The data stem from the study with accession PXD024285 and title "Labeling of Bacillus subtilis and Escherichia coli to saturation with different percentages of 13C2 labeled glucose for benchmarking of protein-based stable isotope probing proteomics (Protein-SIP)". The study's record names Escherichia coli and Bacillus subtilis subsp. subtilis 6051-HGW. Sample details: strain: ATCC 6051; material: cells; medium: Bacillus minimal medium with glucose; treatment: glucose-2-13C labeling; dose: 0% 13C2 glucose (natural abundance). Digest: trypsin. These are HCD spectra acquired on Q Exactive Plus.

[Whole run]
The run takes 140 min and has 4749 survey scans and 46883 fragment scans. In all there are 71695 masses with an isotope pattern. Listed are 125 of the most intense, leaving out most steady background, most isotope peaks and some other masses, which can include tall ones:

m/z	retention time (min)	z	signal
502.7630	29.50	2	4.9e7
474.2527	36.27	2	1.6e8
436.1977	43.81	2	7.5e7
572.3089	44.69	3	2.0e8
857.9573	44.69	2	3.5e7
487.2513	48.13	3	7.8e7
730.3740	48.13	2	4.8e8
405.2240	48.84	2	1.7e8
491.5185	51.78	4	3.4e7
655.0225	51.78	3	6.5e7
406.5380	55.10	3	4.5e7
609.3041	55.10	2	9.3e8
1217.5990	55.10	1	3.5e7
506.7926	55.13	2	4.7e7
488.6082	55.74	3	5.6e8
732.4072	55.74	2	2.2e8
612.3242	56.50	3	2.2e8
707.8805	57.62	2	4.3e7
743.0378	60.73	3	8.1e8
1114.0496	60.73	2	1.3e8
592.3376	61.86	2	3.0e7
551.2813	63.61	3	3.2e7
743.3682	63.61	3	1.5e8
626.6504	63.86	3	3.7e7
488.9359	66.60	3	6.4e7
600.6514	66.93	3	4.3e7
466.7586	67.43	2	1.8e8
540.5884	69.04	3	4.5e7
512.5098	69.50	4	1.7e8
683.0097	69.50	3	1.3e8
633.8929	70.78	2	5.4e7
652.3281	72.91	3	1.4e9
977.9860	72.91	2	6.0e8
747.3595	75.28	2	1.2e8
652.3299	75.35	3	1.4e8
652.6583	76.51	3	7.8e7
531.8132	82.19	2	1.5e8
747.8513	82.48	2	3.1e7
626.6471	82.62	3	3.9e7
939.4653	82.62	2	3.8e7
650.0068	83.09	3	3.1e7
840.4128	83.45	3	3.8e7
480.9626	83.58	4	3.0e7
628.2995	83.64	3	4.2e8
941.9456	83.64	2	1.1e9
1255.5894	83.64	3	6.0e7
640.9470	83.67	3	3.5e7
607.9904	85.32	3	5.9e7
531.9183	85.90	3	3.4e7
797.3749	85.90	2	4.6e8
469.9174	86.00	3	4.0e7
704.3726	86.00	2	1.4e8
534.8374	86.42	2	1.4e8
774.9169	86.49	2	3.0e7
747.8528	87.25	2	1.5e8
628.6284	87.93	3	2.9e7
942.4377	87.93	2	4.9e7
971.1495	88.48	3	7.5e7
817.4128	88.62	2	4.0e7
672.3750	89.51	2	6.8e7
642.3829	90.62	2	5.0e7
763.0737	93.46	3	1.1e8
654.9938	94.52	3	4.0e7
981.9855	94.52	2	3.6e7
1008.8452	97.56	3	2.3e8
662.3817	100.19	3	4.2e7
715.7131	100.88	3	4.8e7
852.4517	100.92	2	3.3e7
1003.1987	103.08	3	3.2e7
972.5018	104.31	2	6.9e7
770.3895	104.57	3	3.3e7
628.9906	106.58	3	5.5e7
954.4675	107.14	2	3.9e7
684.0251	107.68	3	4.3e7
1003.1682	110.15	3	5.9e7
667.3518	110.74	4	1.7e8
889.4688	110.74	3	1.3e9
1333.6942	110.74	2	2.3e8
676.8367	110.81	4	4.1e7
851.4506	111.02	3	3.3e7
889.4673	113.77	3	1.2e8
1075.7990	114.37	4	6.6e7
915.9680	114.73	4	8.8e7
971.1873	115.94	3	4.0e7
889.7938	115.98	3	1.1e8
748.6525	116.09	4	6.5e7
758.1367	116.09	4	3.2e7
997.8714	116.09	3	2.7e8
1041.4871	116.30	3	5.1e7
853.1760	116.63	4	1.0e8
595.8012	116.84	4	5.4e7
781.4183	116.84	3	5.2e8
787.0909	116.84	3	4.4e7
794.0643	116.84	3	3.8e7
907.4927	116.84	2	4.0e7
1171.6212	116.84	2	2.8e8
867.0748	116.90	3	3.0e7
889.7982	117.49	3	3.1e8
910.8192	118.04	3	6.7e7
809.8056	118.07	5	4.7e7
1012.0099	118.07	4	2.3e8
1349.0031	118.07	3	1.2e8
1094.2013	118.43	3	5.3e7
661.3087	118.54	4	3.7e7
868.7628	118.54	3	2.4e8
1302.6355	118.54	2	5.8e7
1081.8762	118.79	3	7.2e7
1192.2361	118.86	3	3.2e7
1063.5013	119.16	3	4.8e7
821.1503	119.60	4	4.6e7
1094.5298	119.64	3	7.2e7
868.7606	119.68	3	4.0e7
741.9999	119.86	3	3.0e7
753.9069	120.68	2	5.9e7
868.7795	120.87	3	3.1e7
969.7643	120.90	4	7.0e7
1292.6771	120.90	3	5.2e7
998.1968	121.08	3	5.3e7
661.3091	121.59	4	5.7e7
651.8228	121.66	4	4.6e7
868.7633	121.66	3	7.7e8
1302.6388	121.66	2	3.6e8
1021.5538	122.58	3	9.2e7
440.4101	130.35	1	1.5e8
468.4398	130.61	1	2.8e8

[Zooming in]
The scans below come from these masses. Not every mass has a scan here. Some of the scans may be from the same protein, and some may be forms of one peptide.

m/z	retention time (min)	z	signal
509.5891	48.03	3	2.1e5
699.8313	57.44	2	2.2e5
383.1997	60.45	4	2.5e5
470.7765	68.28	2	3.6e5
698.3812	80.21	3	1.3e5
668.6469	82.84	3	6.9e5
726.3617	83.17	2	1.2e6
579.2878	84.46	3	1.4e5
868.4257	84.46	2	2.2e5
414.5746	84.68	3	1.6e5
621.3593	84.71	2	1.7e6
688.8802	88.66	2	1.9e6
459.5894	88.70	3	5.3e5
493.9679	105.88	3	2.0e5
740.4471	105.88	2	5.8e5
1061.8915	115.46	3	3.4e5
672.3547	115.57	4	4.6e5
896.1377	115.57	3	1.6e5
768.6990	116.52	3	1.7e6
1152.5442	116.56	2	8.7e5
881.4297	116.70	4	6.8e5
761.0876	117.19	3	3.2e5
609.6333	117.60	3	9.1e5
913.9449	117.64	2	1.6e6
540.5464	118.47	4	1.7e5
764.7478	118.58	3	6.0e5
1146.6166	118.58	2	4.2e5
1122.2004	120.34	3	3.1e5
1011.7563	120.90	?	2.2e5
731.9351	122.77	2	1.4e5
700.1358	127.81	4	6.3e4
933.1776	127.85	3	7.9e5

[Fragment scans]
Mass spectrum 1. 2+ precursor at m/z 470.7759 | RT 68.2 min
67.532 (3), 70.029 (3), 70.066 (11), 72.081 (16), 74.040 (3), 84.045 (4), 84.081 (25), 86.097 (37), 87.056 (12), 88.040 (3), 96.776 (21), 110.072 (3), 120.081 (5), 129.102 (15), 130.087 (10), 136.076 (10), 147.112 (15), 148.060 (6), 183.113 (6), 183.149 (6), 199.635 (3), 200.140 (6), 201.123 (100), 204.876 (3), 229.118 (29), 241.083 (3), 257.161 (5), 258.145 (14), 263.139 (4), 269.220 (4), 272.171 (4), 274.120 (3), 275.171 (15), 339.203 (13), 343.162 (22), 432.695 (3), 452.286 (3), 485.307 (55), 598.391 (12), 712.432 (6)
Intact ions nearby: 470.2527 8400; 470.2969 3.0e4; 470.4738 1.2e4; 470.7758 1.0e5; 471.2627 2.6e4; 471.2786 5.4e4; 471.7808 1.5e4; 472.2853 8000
Putative peptide: DLNIPIQK (99%)
Peak labels: 70.066: imm(P), 84.045: imm(Q-NH3), 84.081: imm(K-NH3), 86.097: imm(L/I), 87.056: imm(N), 88.040: a1, 129.102: y1-H2O, 130.087: y1-NH3, 147.112: y1, 201.123: a2, 229.118: b2, 257.161: y2-H2O, 258.145: y2-NH3, 275.171: y2, 339.203: internal PIQ, 343.162: b3, 452.286: internal IPIQ, 485.307: y4, 598.391: y5, 712.432: y6

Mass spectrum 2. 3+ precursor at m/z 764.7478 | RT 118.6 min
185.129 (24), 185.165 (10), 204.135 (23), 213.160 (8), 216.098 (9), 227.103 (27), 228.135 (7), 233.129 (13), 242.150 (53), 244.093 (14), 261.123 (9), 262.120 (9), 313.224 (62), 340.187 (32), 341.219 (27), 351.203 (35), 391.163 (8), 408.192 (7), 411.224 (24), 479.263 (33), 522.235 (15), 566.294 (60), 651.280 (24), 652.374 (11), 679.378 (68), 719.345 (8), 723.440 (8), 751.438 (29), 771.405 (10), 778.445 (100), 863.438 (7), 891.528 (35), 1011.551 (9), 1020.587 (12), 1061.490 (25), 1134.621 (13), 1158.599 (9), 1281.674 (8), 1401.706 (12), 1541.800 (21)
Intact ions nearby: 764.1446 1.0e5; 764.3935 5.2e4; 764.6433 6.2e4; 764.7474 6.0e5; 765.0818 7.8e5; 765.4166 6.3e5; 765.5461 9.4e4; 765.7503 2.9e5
Putative peptide: LAGVPELAPYFNEIVISGAFGK (99%)
Peak labels: 185.129: b2, 185.165: internal IV-CO, 204.135: y2, 213.160: internal IV, 216.098: internal SGA, 227.103: internal PE, 228.135: internal AGV, 233.129: internal PY-CO, 242.150: b3, 244.093: internal NE, 261.123: internal PY, 262.120: internal FN, 313.224: a4, 340.187: internal PEL, 341.219: b4, 351.203: y3, 391.163: internal FNE, 408.192: internal PYF, 411.224: internal PELA, 479.263: y5, 522.235: internal PYFN, 566.294: y6, 651.280: internal PYFNE, 679.378: y7, 723.440: a8, 751.438: b8, 771.405: y14²⁺, 778.445: y8, 891.528: y9, 1011.551: b10, 1134.621: y11, 1281.674: y12, 1401.706: b13, 1541.800: y14

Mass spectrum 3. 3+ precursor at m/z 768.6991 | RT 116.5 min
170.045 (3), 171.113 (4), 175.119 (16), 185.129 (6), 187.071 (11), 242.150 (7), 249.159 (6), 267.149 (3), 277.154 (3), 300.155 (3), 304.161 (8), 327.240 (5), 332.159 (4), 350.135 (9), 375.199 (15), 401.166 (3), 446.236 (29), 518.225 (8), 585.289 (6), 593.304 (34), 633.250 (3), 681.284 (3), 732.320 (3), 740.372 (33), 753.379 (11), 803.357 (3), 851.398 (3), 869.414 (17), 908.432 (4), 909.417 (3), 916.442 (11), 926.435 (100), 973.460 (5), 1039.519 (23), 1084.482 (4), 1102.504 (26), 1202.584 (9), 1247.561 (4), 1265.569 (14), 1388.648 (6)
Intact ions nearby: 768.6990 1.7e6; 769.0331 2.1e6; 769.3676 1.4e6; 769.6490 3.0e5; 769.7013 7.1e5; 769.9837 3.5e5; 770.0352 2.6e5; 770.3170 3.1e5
Putative peptide: ALGIDDPAYGEYLGEFFAAER (99%)
Peak labels: 171.113: internal LG, 175.119: y1, 185.129: b2, 187.071: internal GE, 242.150: b3, 249.159: internal YL-CO, 277.154: internal YL, 300.155: internal LGE, 304.161: y2, 332.159: internal PAY, 350.135: internal YGE, 375.199: y3, 401.166: internal GIDD, 446.236: y4, 518.225: internal PAYGE, 585.289: b6, 593.304: y5, 681.284: internal PAYGEY, 740.372: y6, 753.379: b8, 803.357: y14-NH3²⁺, 851.398: y7-H2O, 869.414: y7, 908.432: y8-H2O, 909.417: y8-NH3, 916.442: b9, 926.435: y8, 973.460: b10, 1039.519: y9, 1102.504: b11, 1202.584: y10, 1247.561: b12-H2O, 1265.569: b12, 1388.648: y12

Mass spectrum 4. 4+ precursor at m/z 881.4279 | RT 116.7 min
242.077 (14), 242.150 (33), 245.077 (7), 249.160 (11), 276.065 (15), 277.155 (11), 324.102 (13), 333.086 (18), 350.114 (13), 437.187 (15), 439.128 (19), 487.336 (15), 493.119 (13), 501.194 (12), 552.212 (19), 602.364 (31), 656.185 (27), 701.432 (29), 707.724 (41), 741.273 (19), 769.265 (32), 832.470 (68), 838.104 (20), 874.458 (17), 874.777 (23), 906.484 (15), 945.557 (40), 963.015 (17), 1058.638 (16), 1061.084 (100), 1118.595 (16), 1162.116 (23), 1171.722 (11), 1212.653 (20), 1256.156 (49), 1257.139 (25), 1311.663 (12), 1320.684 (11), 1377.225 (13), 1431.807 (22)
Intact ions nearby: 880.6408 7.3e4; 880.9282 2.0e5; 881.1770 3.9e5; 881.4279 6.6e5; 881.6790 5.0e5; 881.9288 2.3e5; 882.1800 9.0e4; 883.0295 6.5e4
Putative peptide: GC[+57.0215]DC[+57.0215]YIIQSTSDPVNEHIMELLIMVDALKR as its M+2 isotope (55%) or GC[+57.0215]DC[+57.0215]YIIQ[+0.9840]STSDPVNEHIMELLIMVDALKR as its M+1 isotope (40%)
A deamidated peptide is hard to tell from a heavier isotope of the unmodified one.
Peak labels, assuming the first: 242.150: internal IQ, 249.160: internal YI-CO, 276.065: internal C[+57.0215]D, 277.155: internal YI, 324.102: internal C[+57.0215]Y, 333.086: b3, 437.187: internal C[+57.0215]YI, 439.128: internal DC[+57.0215]Y, 487.336: y4, 493.119: b4, 552.212: internal DC[+57.0215]YI, 602.364: y5, 656.185: b5, 701.432: y6, 707.724: y18³⁺, 741.273: a6, 769.265: b6, 832.470: y7, 945.557: y8, 963.015: y16²⁺, 1058.638: y9, 1061.084: y18²⁺, 1118.595: y19²⁺, 1162.116: y20²⁺, 1171.722: y10, 1256.156: y22²⁺, 1311.663: y23-NH3²⁺, 1431.807: y12

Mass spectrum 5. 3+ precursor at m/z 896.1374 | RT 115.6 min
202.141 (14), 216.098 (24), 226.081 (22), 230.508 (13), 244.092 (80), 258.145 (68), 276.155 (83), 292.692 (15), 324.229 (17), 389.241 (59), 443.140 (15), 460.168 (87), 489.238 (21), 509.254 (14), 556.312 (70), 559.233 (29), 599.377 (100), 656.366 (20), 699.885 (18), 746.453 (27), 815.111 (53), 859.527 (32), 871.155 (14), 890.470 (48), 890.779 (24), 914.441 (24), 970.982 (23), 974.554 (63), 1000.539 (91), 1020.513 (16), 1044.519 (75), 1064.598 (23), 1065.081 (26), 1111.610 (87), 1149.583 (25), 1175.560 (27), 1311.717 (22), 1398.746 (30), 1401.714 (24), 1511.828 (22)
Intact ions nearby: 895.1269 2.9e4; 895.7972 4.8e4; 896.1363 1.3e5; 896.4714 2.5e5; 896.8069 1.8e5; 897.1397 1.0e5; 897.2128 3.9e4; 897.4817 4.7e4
Putative peptide: NETDVKPDYIISSLHDLFPILEK (99%)
Peak labels: 216.098: a2, 226.081: b2-H2O, 244.092: b2, 258.145: y2-H2O, 276.155: y2, 324.229: internal PIL, 389.241: y3, 443.140: b4-NH3, 460.168: b4, 556.312: y9²⁺, 559.233: b5, 599.377: y5, 656.366: y11²⁺, 699.885: y12²⁺, 746.453: y6, 815.111: y21³⁺, 859.527: y7, 890.470: precursor-NH3³⁺, 914.441: b16²⁺, 970.982: b17²⁺, 974.554: y8, 1000.539: y17²⁺, 1044.519: b18²⁺, 1064.598: y18²⁺, 1111.610: y9, 1149.583: b20²⁺, 1175.560: b10, 1311.717: y11, 1398.746: y12, 1511.828: y13

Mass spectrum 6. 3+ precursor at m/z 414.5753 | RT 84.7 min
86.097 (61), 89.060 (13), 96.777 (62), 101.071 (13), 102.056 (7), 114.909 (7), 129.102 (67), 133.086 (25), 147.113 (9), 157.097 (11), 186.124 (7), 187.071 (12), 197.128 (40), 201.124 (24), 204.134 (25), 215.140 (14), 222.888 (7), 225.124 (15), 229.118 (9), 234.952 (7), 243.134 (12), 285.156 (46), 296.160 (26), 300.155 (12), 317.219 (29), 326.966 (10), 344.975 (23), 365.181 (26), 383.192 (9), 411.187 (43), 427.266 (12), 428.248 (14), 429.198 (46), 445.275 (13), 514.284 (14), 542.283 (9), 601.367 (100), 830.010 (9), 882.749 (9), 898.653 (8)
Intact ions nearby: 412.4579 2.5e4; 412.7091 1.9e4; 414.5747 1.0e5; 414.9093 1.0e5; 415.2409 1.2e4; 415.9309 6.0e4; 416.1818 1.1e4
Putative peptide: EIADIVGVQLGK (99%)
Peak labels: 86.097: imm(L/I), 101.071: imm(Q), 102.056: a1, 129.102: y1-H2O, 147.113: y1, 157.097: internal VG, 186.124: y2-H2O, 187.071: internal AD, 201.124: internal DI-CO, 204.134: y2, 215.140: a2, 225.124: b2-H2O, 229.118: internal DI, 243.134: b2, 285.156: internal GVQ, 296.160: b3-H2O, 300.155: internal IAD, 317.219: y3, 411.187: b4-H2O, 427.266: y4-H2O, 428.248: y4-NH3, 429.198: b4, 445.275: y4, 514.284: a5, 542.283: b5, 601.367: y6

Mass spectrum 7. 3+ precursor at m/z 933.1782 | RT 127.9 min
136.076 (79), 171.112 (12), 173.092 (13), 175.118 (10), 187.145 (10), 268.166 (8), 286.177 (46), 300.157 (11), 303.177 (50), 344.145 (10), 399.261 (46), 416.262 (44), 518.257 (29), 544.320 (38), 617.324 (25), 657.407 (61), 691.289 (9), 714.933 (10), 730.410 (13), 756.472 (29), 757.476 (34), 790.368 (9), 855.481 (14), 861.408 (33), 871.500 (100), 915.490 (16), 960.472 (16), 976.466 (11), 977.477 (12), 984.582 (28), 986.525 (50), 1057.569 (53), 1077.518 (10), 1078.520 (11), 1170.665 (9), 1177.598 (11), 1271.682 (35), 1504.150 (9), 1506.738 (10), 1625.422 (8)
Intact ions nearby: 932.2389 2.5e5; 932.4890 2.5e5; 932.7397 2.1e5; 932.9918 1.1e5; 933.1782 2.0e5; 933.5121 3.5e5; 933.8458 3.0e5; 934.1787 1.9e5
Putative peptide: TAILIDDIIDTAGTITLAANALVENGAK (90%)
Peak labels: 173.092: b2, 268.166: b3-H2O, 286.177: b3, 300.157: y6-H2O²⁺, 344.145: internal IDD, 399.261: b4, 518.257: y5, 617.324: y6, 730.410: y7, 855.481: b8, 915.490: y9, 986.525: y10, 1057.569: y11, 1271.682: y13
Apparently also in the isolation window: VADEFDLAVISEIVTPAHIEEALDYIDVIQIGAR (4+), giving 171.112: b2, 175.118: y1, 303.177: y3, 416.262: y4, 544.320: y5, 657.407: y6, 756.472: y7, 871.500: y8, 960.472: b9, 984.582: y9

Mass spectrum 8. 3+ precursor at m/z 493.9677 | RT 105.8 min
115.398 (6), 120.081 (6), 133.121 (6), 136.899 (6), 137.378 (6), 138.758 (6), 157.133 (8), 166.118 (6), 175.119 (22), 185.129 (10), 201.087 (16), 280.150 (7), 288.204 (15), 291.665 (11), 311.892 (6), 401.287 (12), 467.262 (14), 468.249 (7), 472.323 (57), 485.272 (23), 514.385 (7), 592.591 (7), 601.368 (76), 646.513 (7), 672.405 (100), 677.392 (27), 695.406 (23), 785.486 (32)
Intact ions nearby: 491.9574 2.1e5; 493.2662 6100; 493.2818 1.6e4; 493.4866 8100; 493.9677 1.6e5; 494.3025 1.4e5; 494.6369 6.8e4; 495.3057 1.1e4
Putative peptide: QLSVGPLLAEAIIR (99%)
Peak labels: 157.133: internal LA-CO, 175.119: y1, 185.129: internal LA, 201.087: internal AE, 288.204: y2, 401.287: y3, 467.262: b5-H2O, 468.249: b5-NH3, 472.323: y4, 485.272: b5, 601.368: y5, 672.405: y6, 677.392: b7-H2O, 695.406: b7, 785.486: y7

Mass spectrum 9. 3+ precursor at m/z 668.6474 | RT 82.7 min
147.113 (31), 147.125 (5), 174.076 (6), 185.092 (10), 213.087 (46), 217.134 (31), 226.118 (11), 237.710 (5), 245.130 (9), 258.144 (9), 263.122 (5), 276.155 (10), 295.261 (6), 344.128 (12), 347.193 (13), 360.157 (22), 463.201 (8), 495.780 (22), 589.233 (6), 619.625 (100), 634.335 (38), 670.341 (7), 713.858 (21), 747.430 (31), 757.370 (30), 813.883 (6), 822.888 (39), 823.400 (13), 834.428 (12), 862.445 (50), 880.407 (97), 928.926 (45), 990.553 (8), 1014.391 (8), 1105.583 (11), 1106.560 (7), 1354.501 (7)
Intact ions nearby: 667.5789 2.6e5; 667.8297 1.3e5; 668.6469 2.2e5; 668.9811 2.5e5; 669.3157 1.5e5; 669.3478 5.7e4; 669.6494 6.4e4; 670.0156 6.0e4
Putative peptide: FPDMSSAYDKDLSSLAEK (99%)
Peak labels: 147.113: y1, 185.092: internal PD-CO, 213.087: internal PD, 217.134: a2, 245.130: b2, 258.144: y2-H2O, 276.155: y2, 344.128: internal PDM, 347.193: y3, 360.157: b3, 495.780: y9²⁺, 589.233: internal PDMSSA, 619.625: y17³⁺, 634.335: y6, 670.341: y12²⁺, 713.858: y13²⁺, 747.430: y7, 757.370: y14²⁺, 813.883: y15-H2O²⁺, 822.888: y15²⁺, 862.445: y8, 880.407: y16²⁺, 928.926: y17²⁺, 990.553: y9, 1014.391: b9, 1105.583: y10

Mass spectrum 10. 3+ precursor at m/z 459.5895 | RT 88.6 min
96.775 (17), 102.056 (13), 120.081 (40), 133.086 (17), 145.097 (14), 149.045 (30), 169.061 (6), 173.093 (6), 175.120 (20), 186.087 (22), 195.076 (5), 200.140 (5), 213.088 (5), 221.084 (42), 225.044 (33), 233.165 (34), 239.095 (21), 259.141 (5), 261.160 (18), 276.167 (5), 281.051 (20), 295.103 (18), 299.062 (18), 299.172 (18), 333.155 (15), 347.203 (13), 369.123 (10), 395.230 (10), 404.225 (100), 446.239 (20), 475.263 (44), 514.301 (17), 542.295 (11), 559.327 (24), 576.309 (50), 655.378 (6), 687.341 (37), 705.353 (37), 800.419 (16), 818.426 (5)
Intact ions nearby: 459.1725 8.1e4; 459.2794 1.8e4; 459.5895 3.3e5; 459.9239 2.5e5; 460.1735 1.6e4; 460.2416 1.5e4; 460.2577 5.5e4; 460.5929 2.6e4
Putative peptide: LFANLLETAGATR (99%)
Peak labels: 102.056: imm(E), 120.081: imm(F), 145.097: internal TA-CO, 173.093: internal TA, 175.120: y1, 186.087: internal AN, 233.165: a2, 259.141: y2-NH3, 261.160: b2, 276.167: y2, 299.172: internal ANL, 333.155: internal FAN, 347.203: y3, 404.225: y4, 446.239: b4, 475.263: y5, 542.295: b5-NH3, 559.327: b5, 576.309: y6, 655.378: b6-NH3, 687.341: y7-H2O, 705.353: y7, 800.419: y8-H2O

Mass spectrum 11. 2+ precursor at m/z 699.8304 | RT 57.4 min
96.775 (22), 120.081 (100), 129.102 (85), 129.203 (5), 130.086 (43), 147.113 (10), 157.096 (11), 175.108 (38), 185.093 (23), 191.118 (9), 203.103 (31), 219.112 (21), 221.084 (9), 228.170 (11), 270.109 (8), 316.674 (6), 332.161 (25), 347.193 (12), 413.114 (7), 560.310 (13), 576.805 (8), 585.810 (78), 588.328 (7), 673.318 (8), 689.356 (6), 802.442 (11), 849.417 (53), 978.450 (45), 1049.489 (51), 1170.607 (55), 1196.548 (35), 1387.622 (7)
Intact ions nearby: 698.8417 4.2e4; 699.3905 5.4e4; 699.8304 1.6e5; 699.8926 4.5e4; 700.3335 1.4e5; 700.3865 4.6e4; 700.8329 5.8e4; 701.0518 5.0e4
Putative peptide: TTFAETC[+57.0215]LQAEK (99%)
Peak labels: 120.081: imm(F), 129.102: y1-H2O, 130.086: y1-NH3, 147.113: y1, 175.108: a2, 185.093: b2-H2O, 191.118: internal FA-CO, 203.103: b2, 219.112: internal FA, 332.161: b3-H2O, 347.193: y3, 588.328: y5, 849.417: y7, 978.450: y8, 1049.489: y9, 1196.548: y10

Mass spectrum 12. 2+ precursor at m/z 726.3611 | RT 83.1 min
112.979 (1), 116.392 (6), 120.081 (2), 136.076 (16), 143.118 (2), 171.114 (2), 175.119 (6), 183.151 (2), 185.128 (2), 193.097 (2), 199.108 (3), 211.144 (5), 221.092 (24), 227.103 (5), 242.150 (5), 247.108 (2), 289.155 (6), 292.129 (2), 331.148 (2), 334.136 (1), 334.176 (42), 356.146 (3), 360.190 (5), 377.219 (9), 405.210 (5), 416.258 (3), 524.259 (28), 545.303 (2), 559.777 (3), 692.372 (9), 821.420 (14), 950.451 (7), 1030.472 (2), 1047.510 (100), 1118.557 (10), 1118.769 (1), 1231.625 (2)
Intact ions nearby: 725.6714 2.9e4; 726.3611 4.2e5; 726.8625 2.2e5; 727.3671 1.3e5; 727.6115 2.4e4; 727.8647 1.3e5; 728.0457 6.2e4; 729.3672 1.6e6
Putative peptide: YGLAPEEFEAAVR (99%)
Peak labels: 120.081: imm(F), 136.076: imm(Y), 143.118: internal GL-CO, 171.114: internal GL, 175.119: y1, 185.128: internal LA, 193.097: a2, 199.108: internal PE-CO, 221.092: b2, 227.103: internal PE, 242.150: internal GLA, 334.176: b3, 356.146: internal PEE, 377.219: a4, 405.210: b4, 416.258: y4, 524.259: y9²⁺, 545.303: y5, 559.777: y10²⁺, 692.372: y6, 821.420: y7, 950.451: y8, 1030.472: y9-NH3, 1047.510: y9, 1118.557: y10, 1231.625: y11

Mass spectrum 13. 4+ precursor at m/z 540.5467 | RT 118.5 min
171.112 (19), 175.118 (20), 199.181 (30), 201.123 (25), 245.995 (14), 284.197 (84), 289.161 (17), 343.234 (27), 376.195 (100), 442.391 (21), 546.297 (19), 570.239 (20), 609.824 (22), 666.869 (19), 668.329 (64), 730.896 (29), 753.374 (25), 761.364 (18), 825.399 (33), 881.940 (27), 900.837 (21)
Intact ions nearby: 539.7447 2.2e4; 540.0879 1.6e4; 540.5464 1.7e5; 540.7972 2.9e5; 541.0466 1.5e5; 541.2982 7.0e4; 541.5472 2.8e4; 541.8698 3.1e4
Putative peptide: IGLILGSGLGILADEIENPVK with a calcium ion in place of two protons (+37.947 Da) (unlocalised) (40%)
Peak labels: 171.112: b2, 284.197: b3, 343.234: y3, 668.329: y12²⁺, 753.374: y14²⁺, 825.399: y16²⁺, 881.940: y17²⁺

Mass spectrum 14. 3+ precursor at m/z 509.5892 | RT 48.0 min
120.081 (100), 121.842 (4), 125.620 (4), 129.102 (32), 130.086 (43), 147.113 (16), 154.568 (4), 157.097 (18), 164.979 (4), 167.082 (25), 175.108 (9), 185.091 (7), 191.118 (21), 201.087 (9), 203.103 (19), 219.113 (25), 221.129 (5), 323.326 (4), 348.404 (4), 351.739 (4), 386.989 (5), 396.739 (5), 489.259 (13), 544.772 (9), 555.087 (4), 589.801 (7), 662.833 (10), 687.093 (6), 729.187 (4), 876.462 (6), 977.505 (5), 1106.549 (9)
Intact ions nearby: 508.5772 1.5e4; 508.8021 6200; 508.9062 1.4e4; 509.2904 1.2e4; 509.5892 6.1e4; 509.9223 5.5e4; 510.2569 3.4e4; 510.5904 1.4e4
Relative to scan 11, this peptide measures about 128.10 Da heavier. The peaks in common include that scan's b2 and y1. Moved by the same mass: scan 11's y7 to 977.505 (y8 here), y8 to 1106.549 (y9 here).
Putative peptide: TTFAETC[+57.0215]LQAEKK (90%)
Peak labels: 120.081: imm(F), 129.102: y1-H2O, 130.086: y1-NH3, 147.113: y1, 175.108: a2, 185.091: b2-H2O, 191.118: internal FA-CO, 201.087: internal AE, 203.103: b2, 219.113: internal FA, 489.259: y8²⁺, 544.772: y9-H2O²⁺, 662.833: y11²⁺, 876.462: y7, 977.505: y8, 1106.549: y9

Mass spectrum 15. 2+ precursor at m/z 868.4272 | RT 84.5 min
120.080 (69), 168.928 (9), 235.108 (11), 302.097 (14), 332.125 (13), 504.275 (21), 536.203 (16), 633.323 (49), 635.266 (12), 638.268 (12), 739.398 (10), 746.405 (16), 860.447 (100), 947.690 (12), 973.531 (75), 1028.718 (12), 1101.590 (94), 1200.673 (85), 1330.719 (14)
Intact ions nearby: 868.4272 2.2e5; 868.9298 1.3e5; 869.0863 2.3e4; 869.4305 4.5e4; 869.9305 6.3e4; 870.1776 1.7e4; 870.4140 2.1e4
Putative peptide: FSDGEVQINIEESIR (99%)
Peak labels: 120.080: imm(F), 235.108: b2, 302.097: internal DGE, 332.125: b3-H2O, 504.275: y4, 536.203: b5, 633.323: y5, 635.266: b6, 746.405: y6, 860.447: y7, 973.531: y8, 1101.590: y9

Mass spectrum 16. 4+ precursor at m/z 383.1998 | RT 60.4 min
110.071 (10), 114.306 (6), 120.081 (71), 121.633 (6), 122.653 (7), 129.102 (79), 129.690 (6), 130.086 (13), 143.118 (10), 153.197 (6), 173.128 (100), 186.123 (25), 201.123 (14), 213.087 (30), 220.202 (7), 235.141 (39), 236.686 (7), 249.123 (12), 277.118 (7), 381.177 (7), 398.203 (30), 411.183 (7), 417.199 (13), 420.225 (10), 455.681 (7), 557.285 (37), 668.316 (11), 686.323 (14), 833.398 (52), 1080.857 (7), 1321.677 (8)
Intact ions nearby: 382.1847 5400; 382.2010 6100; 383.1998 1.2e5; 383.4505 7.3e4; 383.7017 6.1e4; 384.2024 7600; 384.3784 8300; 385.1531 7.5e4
Putative peptide: GKPDVSIFEHC[+57.0215]LK (99%)
Peak labels: 110.071: imm(H), 120.081: imm(F), 129.102: y1-H2O, 130.086: y1-NH3, 173.128: internal SI-CO, 186.123: b2, 201.123: internal SI, 213.087: internal PD, 249.123: internal FE-CO, 277.118: internal FE, 381.177: b4-NH3, 398.203: b4, 411.183: internal HC[+57.0215]L, 417.199: y6²⁺, 420.225: y3, 557.285: y4, 668.316: y5-H2O, 686.323: y5, 833.398: y6

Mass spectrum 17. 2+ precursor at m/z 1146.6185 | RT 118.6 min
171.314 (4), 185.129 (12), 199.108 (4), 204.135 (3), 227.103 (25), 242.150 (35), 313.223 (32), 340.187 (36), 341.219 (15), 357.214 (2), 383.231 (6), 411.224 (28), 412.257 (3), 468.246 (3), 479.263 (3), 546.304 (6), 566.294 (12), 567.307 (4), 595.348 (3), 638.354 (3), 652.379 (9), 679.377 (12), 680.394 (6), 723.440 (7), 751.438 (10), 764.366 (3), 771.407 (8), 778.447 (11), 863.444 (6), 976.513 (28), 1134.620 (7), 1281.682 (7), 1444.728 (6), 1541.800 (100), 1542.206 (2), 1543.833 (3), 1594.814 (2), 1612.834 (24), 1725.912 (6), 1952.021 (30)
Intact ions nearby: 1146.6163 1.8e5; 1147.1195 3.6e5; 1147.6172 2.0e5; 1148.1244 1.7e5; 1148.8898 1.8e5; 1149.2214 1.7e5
The same neutral mass as scan 2, at another charge and at about the same time. The peaks in common include that scan's y5, y6, y7, y8, y11, y12, y14 and y14²⁺.
Putative peptide: LAGVPELAPYFNEIVISGAFGK (99%)
Peak labels: 185.129: b2, 199.108: internal PE-CO, 204.135: y2, 227.103: internal PE, 242.150: b3, 313.223: a4, 340.187: internal PEL, 341.219: b4, 357.214: internal VISG, 411.224: internal PELA, 479.263: y5, 566.294: y6, 567.307: b6, 679.377: y7, 680.394: b7, 723.440: a8, 751.438: b8, 764.366: internal PYFNEI, 771.407: y14²⁺, 778.447: y8, 976.513: y18²⁺, 1134.620: y11, 1281.682: y12, 1541.800: y14, 1594.814: y15-H2O, 1612.834: y15, 1725.912: y16, 1952.021: y18

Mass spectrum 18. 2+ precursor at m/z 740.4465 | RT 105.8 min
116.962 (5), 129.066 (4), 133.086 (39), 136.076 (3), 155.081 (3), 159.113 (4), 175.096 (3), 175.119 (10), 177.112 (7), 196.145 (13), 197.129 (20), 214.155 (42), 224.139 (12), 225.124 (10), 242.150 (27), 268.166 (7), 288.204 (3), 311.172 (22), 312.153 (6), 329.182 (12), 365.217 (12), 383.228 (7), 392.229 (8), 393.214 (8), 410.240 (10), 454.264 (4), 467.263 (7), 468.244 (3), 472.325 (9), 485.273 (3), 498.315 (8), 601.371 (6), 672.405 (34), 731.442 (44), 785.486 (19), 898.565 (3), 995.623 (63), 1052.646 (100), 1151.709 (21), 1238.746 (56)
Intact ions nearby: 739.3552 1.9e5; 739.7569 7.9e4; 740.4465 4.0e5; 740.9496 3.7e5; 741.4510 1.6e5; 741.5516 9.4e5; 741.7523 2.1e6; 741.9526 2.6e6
Same neutral mass as scan 8, at another charge and at about the same time. Shared peaks include scan 8's b5, y1, y2, y4, y5, y6 and y7.
Putative peptide: QLSVGPLLAEAIIR (99%)
Peak labels: 155.081: internal GP, 175.119: y1, 214.155: a2, 224.139: b2-H2O, 225.124: b2-NH3, 242.150: b2, 268.166: internal GPL, 288.204: y2, 311.172: b3-H2O, 312.153: b3-NH3, 329.182: b3, 410.240: b4-H2O, 467.263: b5-H2O, 468.244: b5-NH3, 472.325: y4, 485.273: b5, 498.315: y9²⁺, 601.371: y5, 672.405: y6, 731.442: precursor-H2O²⁺, 785.486: y7, 898.565: y8, 995.623: y9, 1052.646: y10, 1151.709: y11, 1238.746: y12

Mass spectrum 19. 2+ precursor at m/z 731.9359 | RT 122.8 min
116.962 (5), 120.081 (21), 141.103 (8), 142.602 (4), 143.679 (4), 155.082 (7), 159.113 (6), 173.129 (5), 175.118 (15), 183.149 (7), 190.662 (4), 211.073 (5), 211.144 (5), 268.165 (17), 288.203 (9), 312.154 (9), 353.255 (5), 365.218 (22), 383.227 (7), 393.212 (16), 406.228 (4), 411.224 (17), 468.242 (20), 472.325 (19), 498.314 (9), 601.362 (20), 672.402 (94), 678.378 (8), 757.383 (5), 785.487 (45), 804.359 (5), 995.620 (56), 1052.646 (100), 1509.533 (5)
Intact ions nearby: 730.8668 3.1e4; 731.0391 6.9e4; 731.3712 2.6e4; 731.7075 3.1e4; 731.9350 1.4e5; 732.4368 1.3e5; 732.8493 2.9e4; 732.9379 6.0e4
Compared with scan 18, this peptide measures about 17.02 Da lighter. The peaks in common include scan 18's y2, y4, y5, y6, y7, y9, y9²⁺ and y10. Shifted by that mass: that scan's b3 to 312.154, b5 to 468.242.
Putative peptide: [-17.0265]-QLSVGPLLAEAIIR (99%)
Peak labels: 155.082: internal GP, 175.118: y1, 183.149: internal PL-CO, 211.144: internal PL, 268.165: internal GPL, 288.203: y2, 312.154: b3, 383.227: a4, 393.212: b4-H2O, 411.224: b4, 468.242: b5, 472.325: y4, 498.314: y9²⁺, 601.362: y5, 672.402: y6, 678.378: b7, 785.487: y7, 995.620: y9, 1052.646: y10

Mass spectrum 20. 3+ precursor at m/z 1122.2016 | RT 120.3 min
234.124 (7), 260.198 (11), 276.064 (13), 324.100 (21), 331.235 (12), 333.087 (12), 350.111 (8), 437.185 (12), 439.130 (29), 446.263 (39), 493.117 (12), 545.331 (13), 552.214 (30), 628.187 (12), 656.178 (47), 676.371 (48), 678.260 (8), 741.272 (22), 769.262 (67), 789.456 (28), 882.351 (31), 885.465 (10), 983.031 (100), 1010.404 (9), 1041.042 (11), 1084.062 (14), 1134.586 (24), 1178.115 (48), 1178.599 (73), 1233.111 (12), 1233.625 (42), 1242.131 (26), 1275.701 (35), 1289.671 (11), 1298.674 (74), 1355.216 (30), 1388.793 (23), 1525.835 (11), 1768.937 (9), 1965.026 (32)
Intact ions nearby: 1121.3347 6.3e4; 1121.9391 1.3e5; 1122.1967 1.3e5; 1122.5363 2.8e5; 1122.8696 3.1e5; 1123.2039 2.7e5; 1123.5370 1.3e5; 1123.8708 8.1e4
Putative peptide: GC[+57.0215]DC[+57.0215]YIIQSTSDPVNEHIMELLIMVDALK (99%)
Peak labels: 260.198: y2, 276.064: internal C[+57.0215]D, 324.100: internal C[+57.0215]Y, 331.235: y3, 333.087: b3, 437.185: internal C[+57.0215]YI, 439.130: internal DC[+57.0215]Y, 446.263: y4, 493.117: b4, 545.331: y5, 552.214: internal DC[+57.0215]YI, 628.187: a5, 656.178: b5, 676.371: y6, 741.272: a6, 769.262: b6, 789.456: y7, 882.351: b7, 983.031: y17²⁺, 1010.404: b8, 1084.062: y19²⁺, 1134.586: y20²⁺, 1233.625: y22-NH3²⁺, 1242.131: y22²⁺, 1275.701: y11, 1289.671: y23-H2O²⁺, 1298.674: y23²⁺, 1355.216: y24²⁺, 1388.793: y12, 1768.937: y15

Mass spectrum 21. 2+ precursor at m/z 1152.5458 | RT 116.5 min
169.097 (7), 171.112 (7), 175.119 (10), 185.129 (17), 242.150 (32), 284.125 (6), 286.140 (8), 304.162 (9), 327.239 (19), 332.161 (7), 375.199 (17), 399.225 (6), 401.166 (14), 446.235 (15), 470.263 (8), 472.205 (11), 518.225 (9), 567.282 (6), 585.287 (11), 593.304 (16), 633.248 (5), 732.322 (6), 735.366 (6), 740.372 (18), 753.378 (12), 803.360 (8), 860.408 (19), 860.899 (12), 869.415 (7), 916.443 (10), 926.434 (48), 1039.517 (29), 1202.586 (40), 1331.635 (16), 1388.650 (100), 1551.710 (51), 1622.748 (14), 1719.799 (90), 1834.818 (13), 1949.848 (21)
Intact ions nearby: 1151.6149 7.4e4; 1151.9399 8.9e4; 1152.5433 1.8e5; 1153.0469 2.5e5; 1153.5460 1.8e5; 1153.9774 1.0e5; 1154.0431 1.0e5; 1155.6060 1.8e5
The same neutral mass as scan 3, in a different charge state and at about the same time. Recurring here: scan 3's y4, y5, y6, y7, y8, y9, y10 and y12.
Putative peptide: ALGIDDPAYGEYLGEFFAAER (99%)
Peak labels: 169.097: internal PA, 171.112: internal LG, 175.119: y1, 185.129: b2, 242.150: b3, 284.125: internal DPA, 286.140: internal GID, 304.162: y2, 332.161: internal PAY, 375.199: y3, 399.225: internal LGID, 401.166: internal GIDD, 446.235: y4, 470.263: b5, 518.225: internal PAYGE, 567.282: b6-H2O, 585.287: b6, 593.304: y5, 735.366: b8-H2O, 740.372: y6, 753.378: b8, 803.360: y14-NH3²⁺, 860.408: y15²⁺, 869.415: y7, 916.443: b9, 926.434: y8, 1039.517: y9, 1202.586: y10, 1331.635: y11, 1388.650: y12, 1551.710: y13, 1622.748: y14, 1719.799: y15, 1834.818: y16, 1949.848: y17

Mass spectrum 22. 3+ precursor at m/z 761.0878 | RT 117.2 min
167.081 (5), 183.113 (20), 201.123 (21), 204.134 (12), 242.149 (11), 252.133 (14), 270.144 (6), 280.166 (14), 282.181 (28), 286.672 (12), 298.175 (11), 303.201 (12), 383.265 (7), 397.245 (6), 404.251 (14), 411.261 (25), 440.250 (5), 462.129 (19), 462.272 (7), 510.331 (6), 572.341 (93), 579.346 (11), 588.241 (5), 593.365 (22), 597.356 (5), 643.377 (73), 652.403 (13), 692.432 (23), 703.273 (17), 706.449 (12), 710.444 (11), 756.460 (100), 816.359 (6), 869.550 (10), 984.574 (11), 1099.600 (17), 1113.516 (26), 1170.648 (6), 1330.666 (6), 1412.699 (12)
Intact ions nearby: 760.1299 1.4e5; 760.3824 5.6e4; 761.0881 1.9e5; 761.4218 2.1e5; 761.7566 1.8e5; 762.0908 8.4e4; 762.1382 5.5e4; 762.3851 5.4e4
Putative peptide: VTVPSLILQC[+57.0215]ADDIIAPATVGK (98%)
Peak labels: 183.113: b2-H2O, 201.123: b2, 204.134: y2, 242.149: internal LQ, 252.133: internal PAT-H2O, 270.144: internal PAT, 280.166: internal TVP-H2O, 282.181: b3-H2O, 286.672: y6²⁺, 298.175: internal TVP, 303.201: y3, 397.245: b4, 404.251: y4, 411.261: internal PSLI, 462.129: internal C[+57.0215]ADD, 572.341: y6, 579.346: b6-H2O, 597.356: b6, 643.377: y7, 652.403: internal PSLILQ, 692.432: b7-H2O, 710.444: b7, 756.460: y8, 869.550: y9, 984.574: y10, 1099.600: y11, 1170.648: y12, 1330.666: y13, 1412.699: b13

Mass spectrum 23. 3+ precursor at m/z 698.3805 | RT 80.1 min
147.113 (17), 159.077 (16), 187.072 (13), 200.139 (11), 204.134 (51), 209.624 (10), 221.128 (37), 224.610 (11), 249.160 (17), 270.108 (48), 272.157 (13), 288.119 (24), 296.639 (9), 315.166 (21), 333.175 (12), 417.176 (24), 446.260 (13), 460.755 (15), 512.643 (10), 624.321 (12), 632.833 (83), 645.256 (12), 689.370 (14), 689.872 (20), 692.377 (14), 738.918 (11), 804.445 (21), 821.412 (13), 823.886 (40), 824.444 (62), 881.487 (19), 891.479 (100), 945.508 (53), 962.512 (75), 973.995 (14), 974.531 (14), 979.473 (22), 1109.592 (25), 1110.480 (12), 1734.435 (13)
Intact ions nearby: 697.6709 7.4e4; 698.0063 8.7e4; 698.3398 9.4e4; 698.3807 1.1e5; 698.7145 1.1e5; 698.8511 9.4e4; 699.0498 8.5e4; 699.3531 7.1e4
Putative peptide: RPRPNVAEVMNIVGNIEGK (90%)
Peak labels: 147.113: y1, 204.134: y2, 315.166: y3-H2O, 333.175: y3, 446.260: y4, 460.755: b8²⁺, 624.321: b11-NH3²⁺, 632.833: b11²⁺, 689.370: b12²⁺, 689.872: b12²⁺ iso1, 692.377: precursor-H2O³⁺, 738.918: b13²⁺, 824.444: b15²⁺, 945.508: b17²⁺
Apparently also in the isolation window: DATFASGTLDLSAK (2+), giving 187.072: b2, 288.119: b3, 804.445: y8, 891.479: y9, 962.512: y10

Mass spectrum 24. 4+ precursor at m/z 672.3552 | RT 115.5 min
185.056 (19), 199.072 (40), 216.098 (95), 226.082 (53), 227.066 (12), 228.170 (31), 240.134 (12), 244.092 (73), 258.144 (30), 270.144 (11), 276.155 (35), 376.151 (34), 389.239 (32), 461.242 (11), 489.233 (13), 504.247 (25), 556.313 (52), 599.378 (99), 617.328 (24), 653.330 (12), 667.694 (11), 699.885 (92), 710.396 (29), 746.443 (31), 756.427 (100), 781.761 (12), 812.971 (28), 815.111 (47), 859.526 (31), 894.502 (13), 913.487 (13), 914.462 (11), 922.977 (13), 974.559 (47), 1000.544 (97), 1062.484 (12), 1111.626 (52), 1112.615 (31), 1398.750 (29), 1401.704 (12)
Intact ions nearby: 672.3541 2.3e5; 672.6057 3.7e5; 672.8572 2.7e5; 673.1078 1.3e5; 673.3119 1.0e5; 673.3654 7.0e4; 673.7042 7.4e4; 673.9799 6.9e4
Same neutral mass as scan 5, in a different charge state and at about the same time. Shared peaks include scan 5's y7, y8, y9, y9²⁺, y12, y12²⁺, y17²⁺ and y21³⁺.
Putative peptide: NETDVKPDYIISSLHDLFPILEK (99%)
Peak labels: 216.098: a2, 226.082: b2-H2O, 227.066: b2-NH3, 228.170: internal VK, 244.092: b2, 258.144: y2-H2O, 276.155: y2, 376.151: internal PDY, 389.239: y3, 489.233: internal PDYI, 504.247: internal KPDY, 556.313: y9²⁺, 599.378: y5, 699.885: y12²⁺, 746.443: y6, 756.427: y13²⁺, 812.971: y14²⁺, 815.111: y21³⁺, 859.526: y7, 894.502: y15²⁺, 974.559: y8, 1000.544: y17²⁺, 1062.484: b9, 1111.626: y9, 1398.750: y12

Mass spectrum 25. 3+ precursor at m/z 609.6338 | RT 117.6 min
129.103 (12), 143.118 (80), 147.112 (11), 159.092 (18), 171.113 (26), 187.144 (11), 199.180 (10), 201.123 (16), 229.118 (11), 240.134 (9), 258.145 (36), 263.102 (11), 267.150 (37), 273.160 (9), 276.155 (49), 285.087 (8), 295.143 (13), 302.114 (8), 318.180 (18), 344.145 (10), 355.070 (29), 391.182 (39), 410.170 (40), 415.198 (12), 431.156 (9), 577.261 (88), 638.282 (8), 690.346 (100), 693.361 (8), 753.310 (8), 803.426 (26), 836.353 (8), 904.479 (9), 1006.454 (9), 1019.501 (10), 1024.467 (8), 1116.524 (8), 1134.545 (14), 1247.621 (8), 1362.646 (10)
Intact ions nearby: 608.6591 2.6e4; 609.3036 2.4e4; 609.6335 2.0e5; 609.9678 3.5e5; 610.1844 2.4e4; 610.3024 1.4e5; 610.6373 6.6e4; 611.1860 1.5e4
Putative peptide: AVFFDLDDTLLWDEK (99%)
Peak labels: 129.103: y1-H2O, 143.118: a2, 147.112: y1, 159.092: imm(W), 171.113: b2, 201.123: internal DL-CO, 229.118: internal DL, 258.145: y2-H2O, 263.102: internal FD, 267.150: internal FF-CO, 276.155: y2, 295.143: internal FF, 302.114: internal WD, 318.180: b3, 344.145: internal DLD, 391.182: y3, 410.170: internal FFD, 415.198: internal LWD, 431.156: internal WDE, 577.261: y4, 690.346: y5, 693.361: b6, 803.426: y6, 904.479: y7, 1006.454: b9-H2O, 1019.501: y8, 1024.467: b9, 1116.524: y9-H2O, 1134.545: y9, 1247.621: y10, 1362.646: y11

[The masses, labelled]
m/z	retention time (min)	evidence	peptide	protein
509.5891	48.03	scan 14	TTFAETC[+57.0215]LQAEKK	serB
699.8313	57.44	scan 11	TTFAETC[+57.0215]LQAEK	serB
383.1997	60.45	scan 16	GKPDVSIFEHC[+57.0215]LK	serB
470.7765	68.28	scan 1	DLNIPIQK	punA
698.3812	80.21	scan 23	RPRPNVAEVMNIVGNIEGK	prs
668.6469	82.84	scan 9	FPDMSSAYDKDLSSLAEK	punA
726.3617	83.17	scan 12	YGLAPEEFEAAVR	serB
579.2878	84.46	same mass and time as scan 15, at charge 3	FSDGEVQINIEESIR	prs
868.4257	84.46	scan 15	FSDGEVQINIEESIR	prs
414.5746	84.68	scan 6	EIADIVGVQLGK	prs
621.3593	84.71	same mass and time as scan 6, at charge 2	EIADIVGVQLGK	prs
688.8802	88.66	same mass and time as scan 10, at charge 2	LFANLLETAGATR	prs
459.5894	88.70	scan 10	LFANLLETAGATR	prs
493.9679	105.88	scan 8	QLSVGPLLAEAIIR	prs
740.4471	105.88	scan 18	QLSVGPLLAEAIIR	prs
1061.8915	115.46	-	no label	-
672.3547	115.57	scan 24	NETDVKPDYIISSLHDLFPILEK	serB
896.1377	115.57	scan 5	NETDVKPDYIISSLHDLFPILEK	serB
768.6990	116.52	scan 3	ALGIDDPAYGEYLGEFFAAER	serB
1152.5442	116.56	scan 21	ALGIDDPAYGEYLGEFFAAER	serB
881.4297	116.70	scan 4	GC[+57.0215]DC[+57.0215]YIIQSTSDPVNEHIMELLIMVDALKR as its M+2 isotope (uncertain)	prs
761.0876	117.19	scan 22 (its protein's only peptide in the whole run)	VTVPSLILQC[+57.0215]ADDIIAPATVGK	rsbQ (rests on one peptide)
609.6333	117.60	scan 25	AVFFDLDDTLLWDEK	serB
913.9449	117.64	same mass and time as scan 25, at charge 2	AVFFDLDDTLLWDEK	serB
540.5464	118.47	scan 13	IGLILGSGLGILADEIENPVK + a calcium ion in place of two protons (+37.947 Da) (site open) (only a guess)	punA, if the peptide is right
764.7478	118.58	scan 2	LAGVPELAPYFNEIVISGAFGK	serB
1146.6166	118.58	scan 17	LAGVPELAPYFNEIVISGAFGK	serB
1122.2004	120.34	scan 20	GC[+57.0215]DC[+57.0215]YIIQSTSDPVNEHIMELLIMVDALK	prs
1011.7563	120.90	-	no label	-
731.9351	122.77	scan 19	[-17.0265]-QLSVGPLLAEAIIR	prs
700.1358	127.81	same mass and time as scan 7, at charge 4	TAILIDDIIDTAGTITLAANALVENGAK	prs
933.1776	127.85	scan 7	TAILIDDIIDTAGTITLAANALVENGAK	prs

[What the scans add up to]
- Scans 1 and 9: 2 peptides of Purine nucleoside phosphorylase 1 (punA, P46354). These scans cover residues 151-168 and 172-179 of its 271 residues. Scan 13 may belong here too.
- Scans 2, 3, 5, 11, 12, 14, 16, 17, 21, 24 and 25: 8 peptides of Phosphoserine phosphatase (serB, P94512). These scans cover residues 3-17, 21-46, 106-126, 164-198 and 238-260 of its 260 residues.
- Scans 4, 6, 7, 8, 10, 15, 18, 19, 20 and 23: 8 peptides of Ribose-phosphate pyrophosphokinase (prs, P14193). These scans cover residues 24-35, 41-85, 117-129, 200-246 and 292-305 of its 317 residues.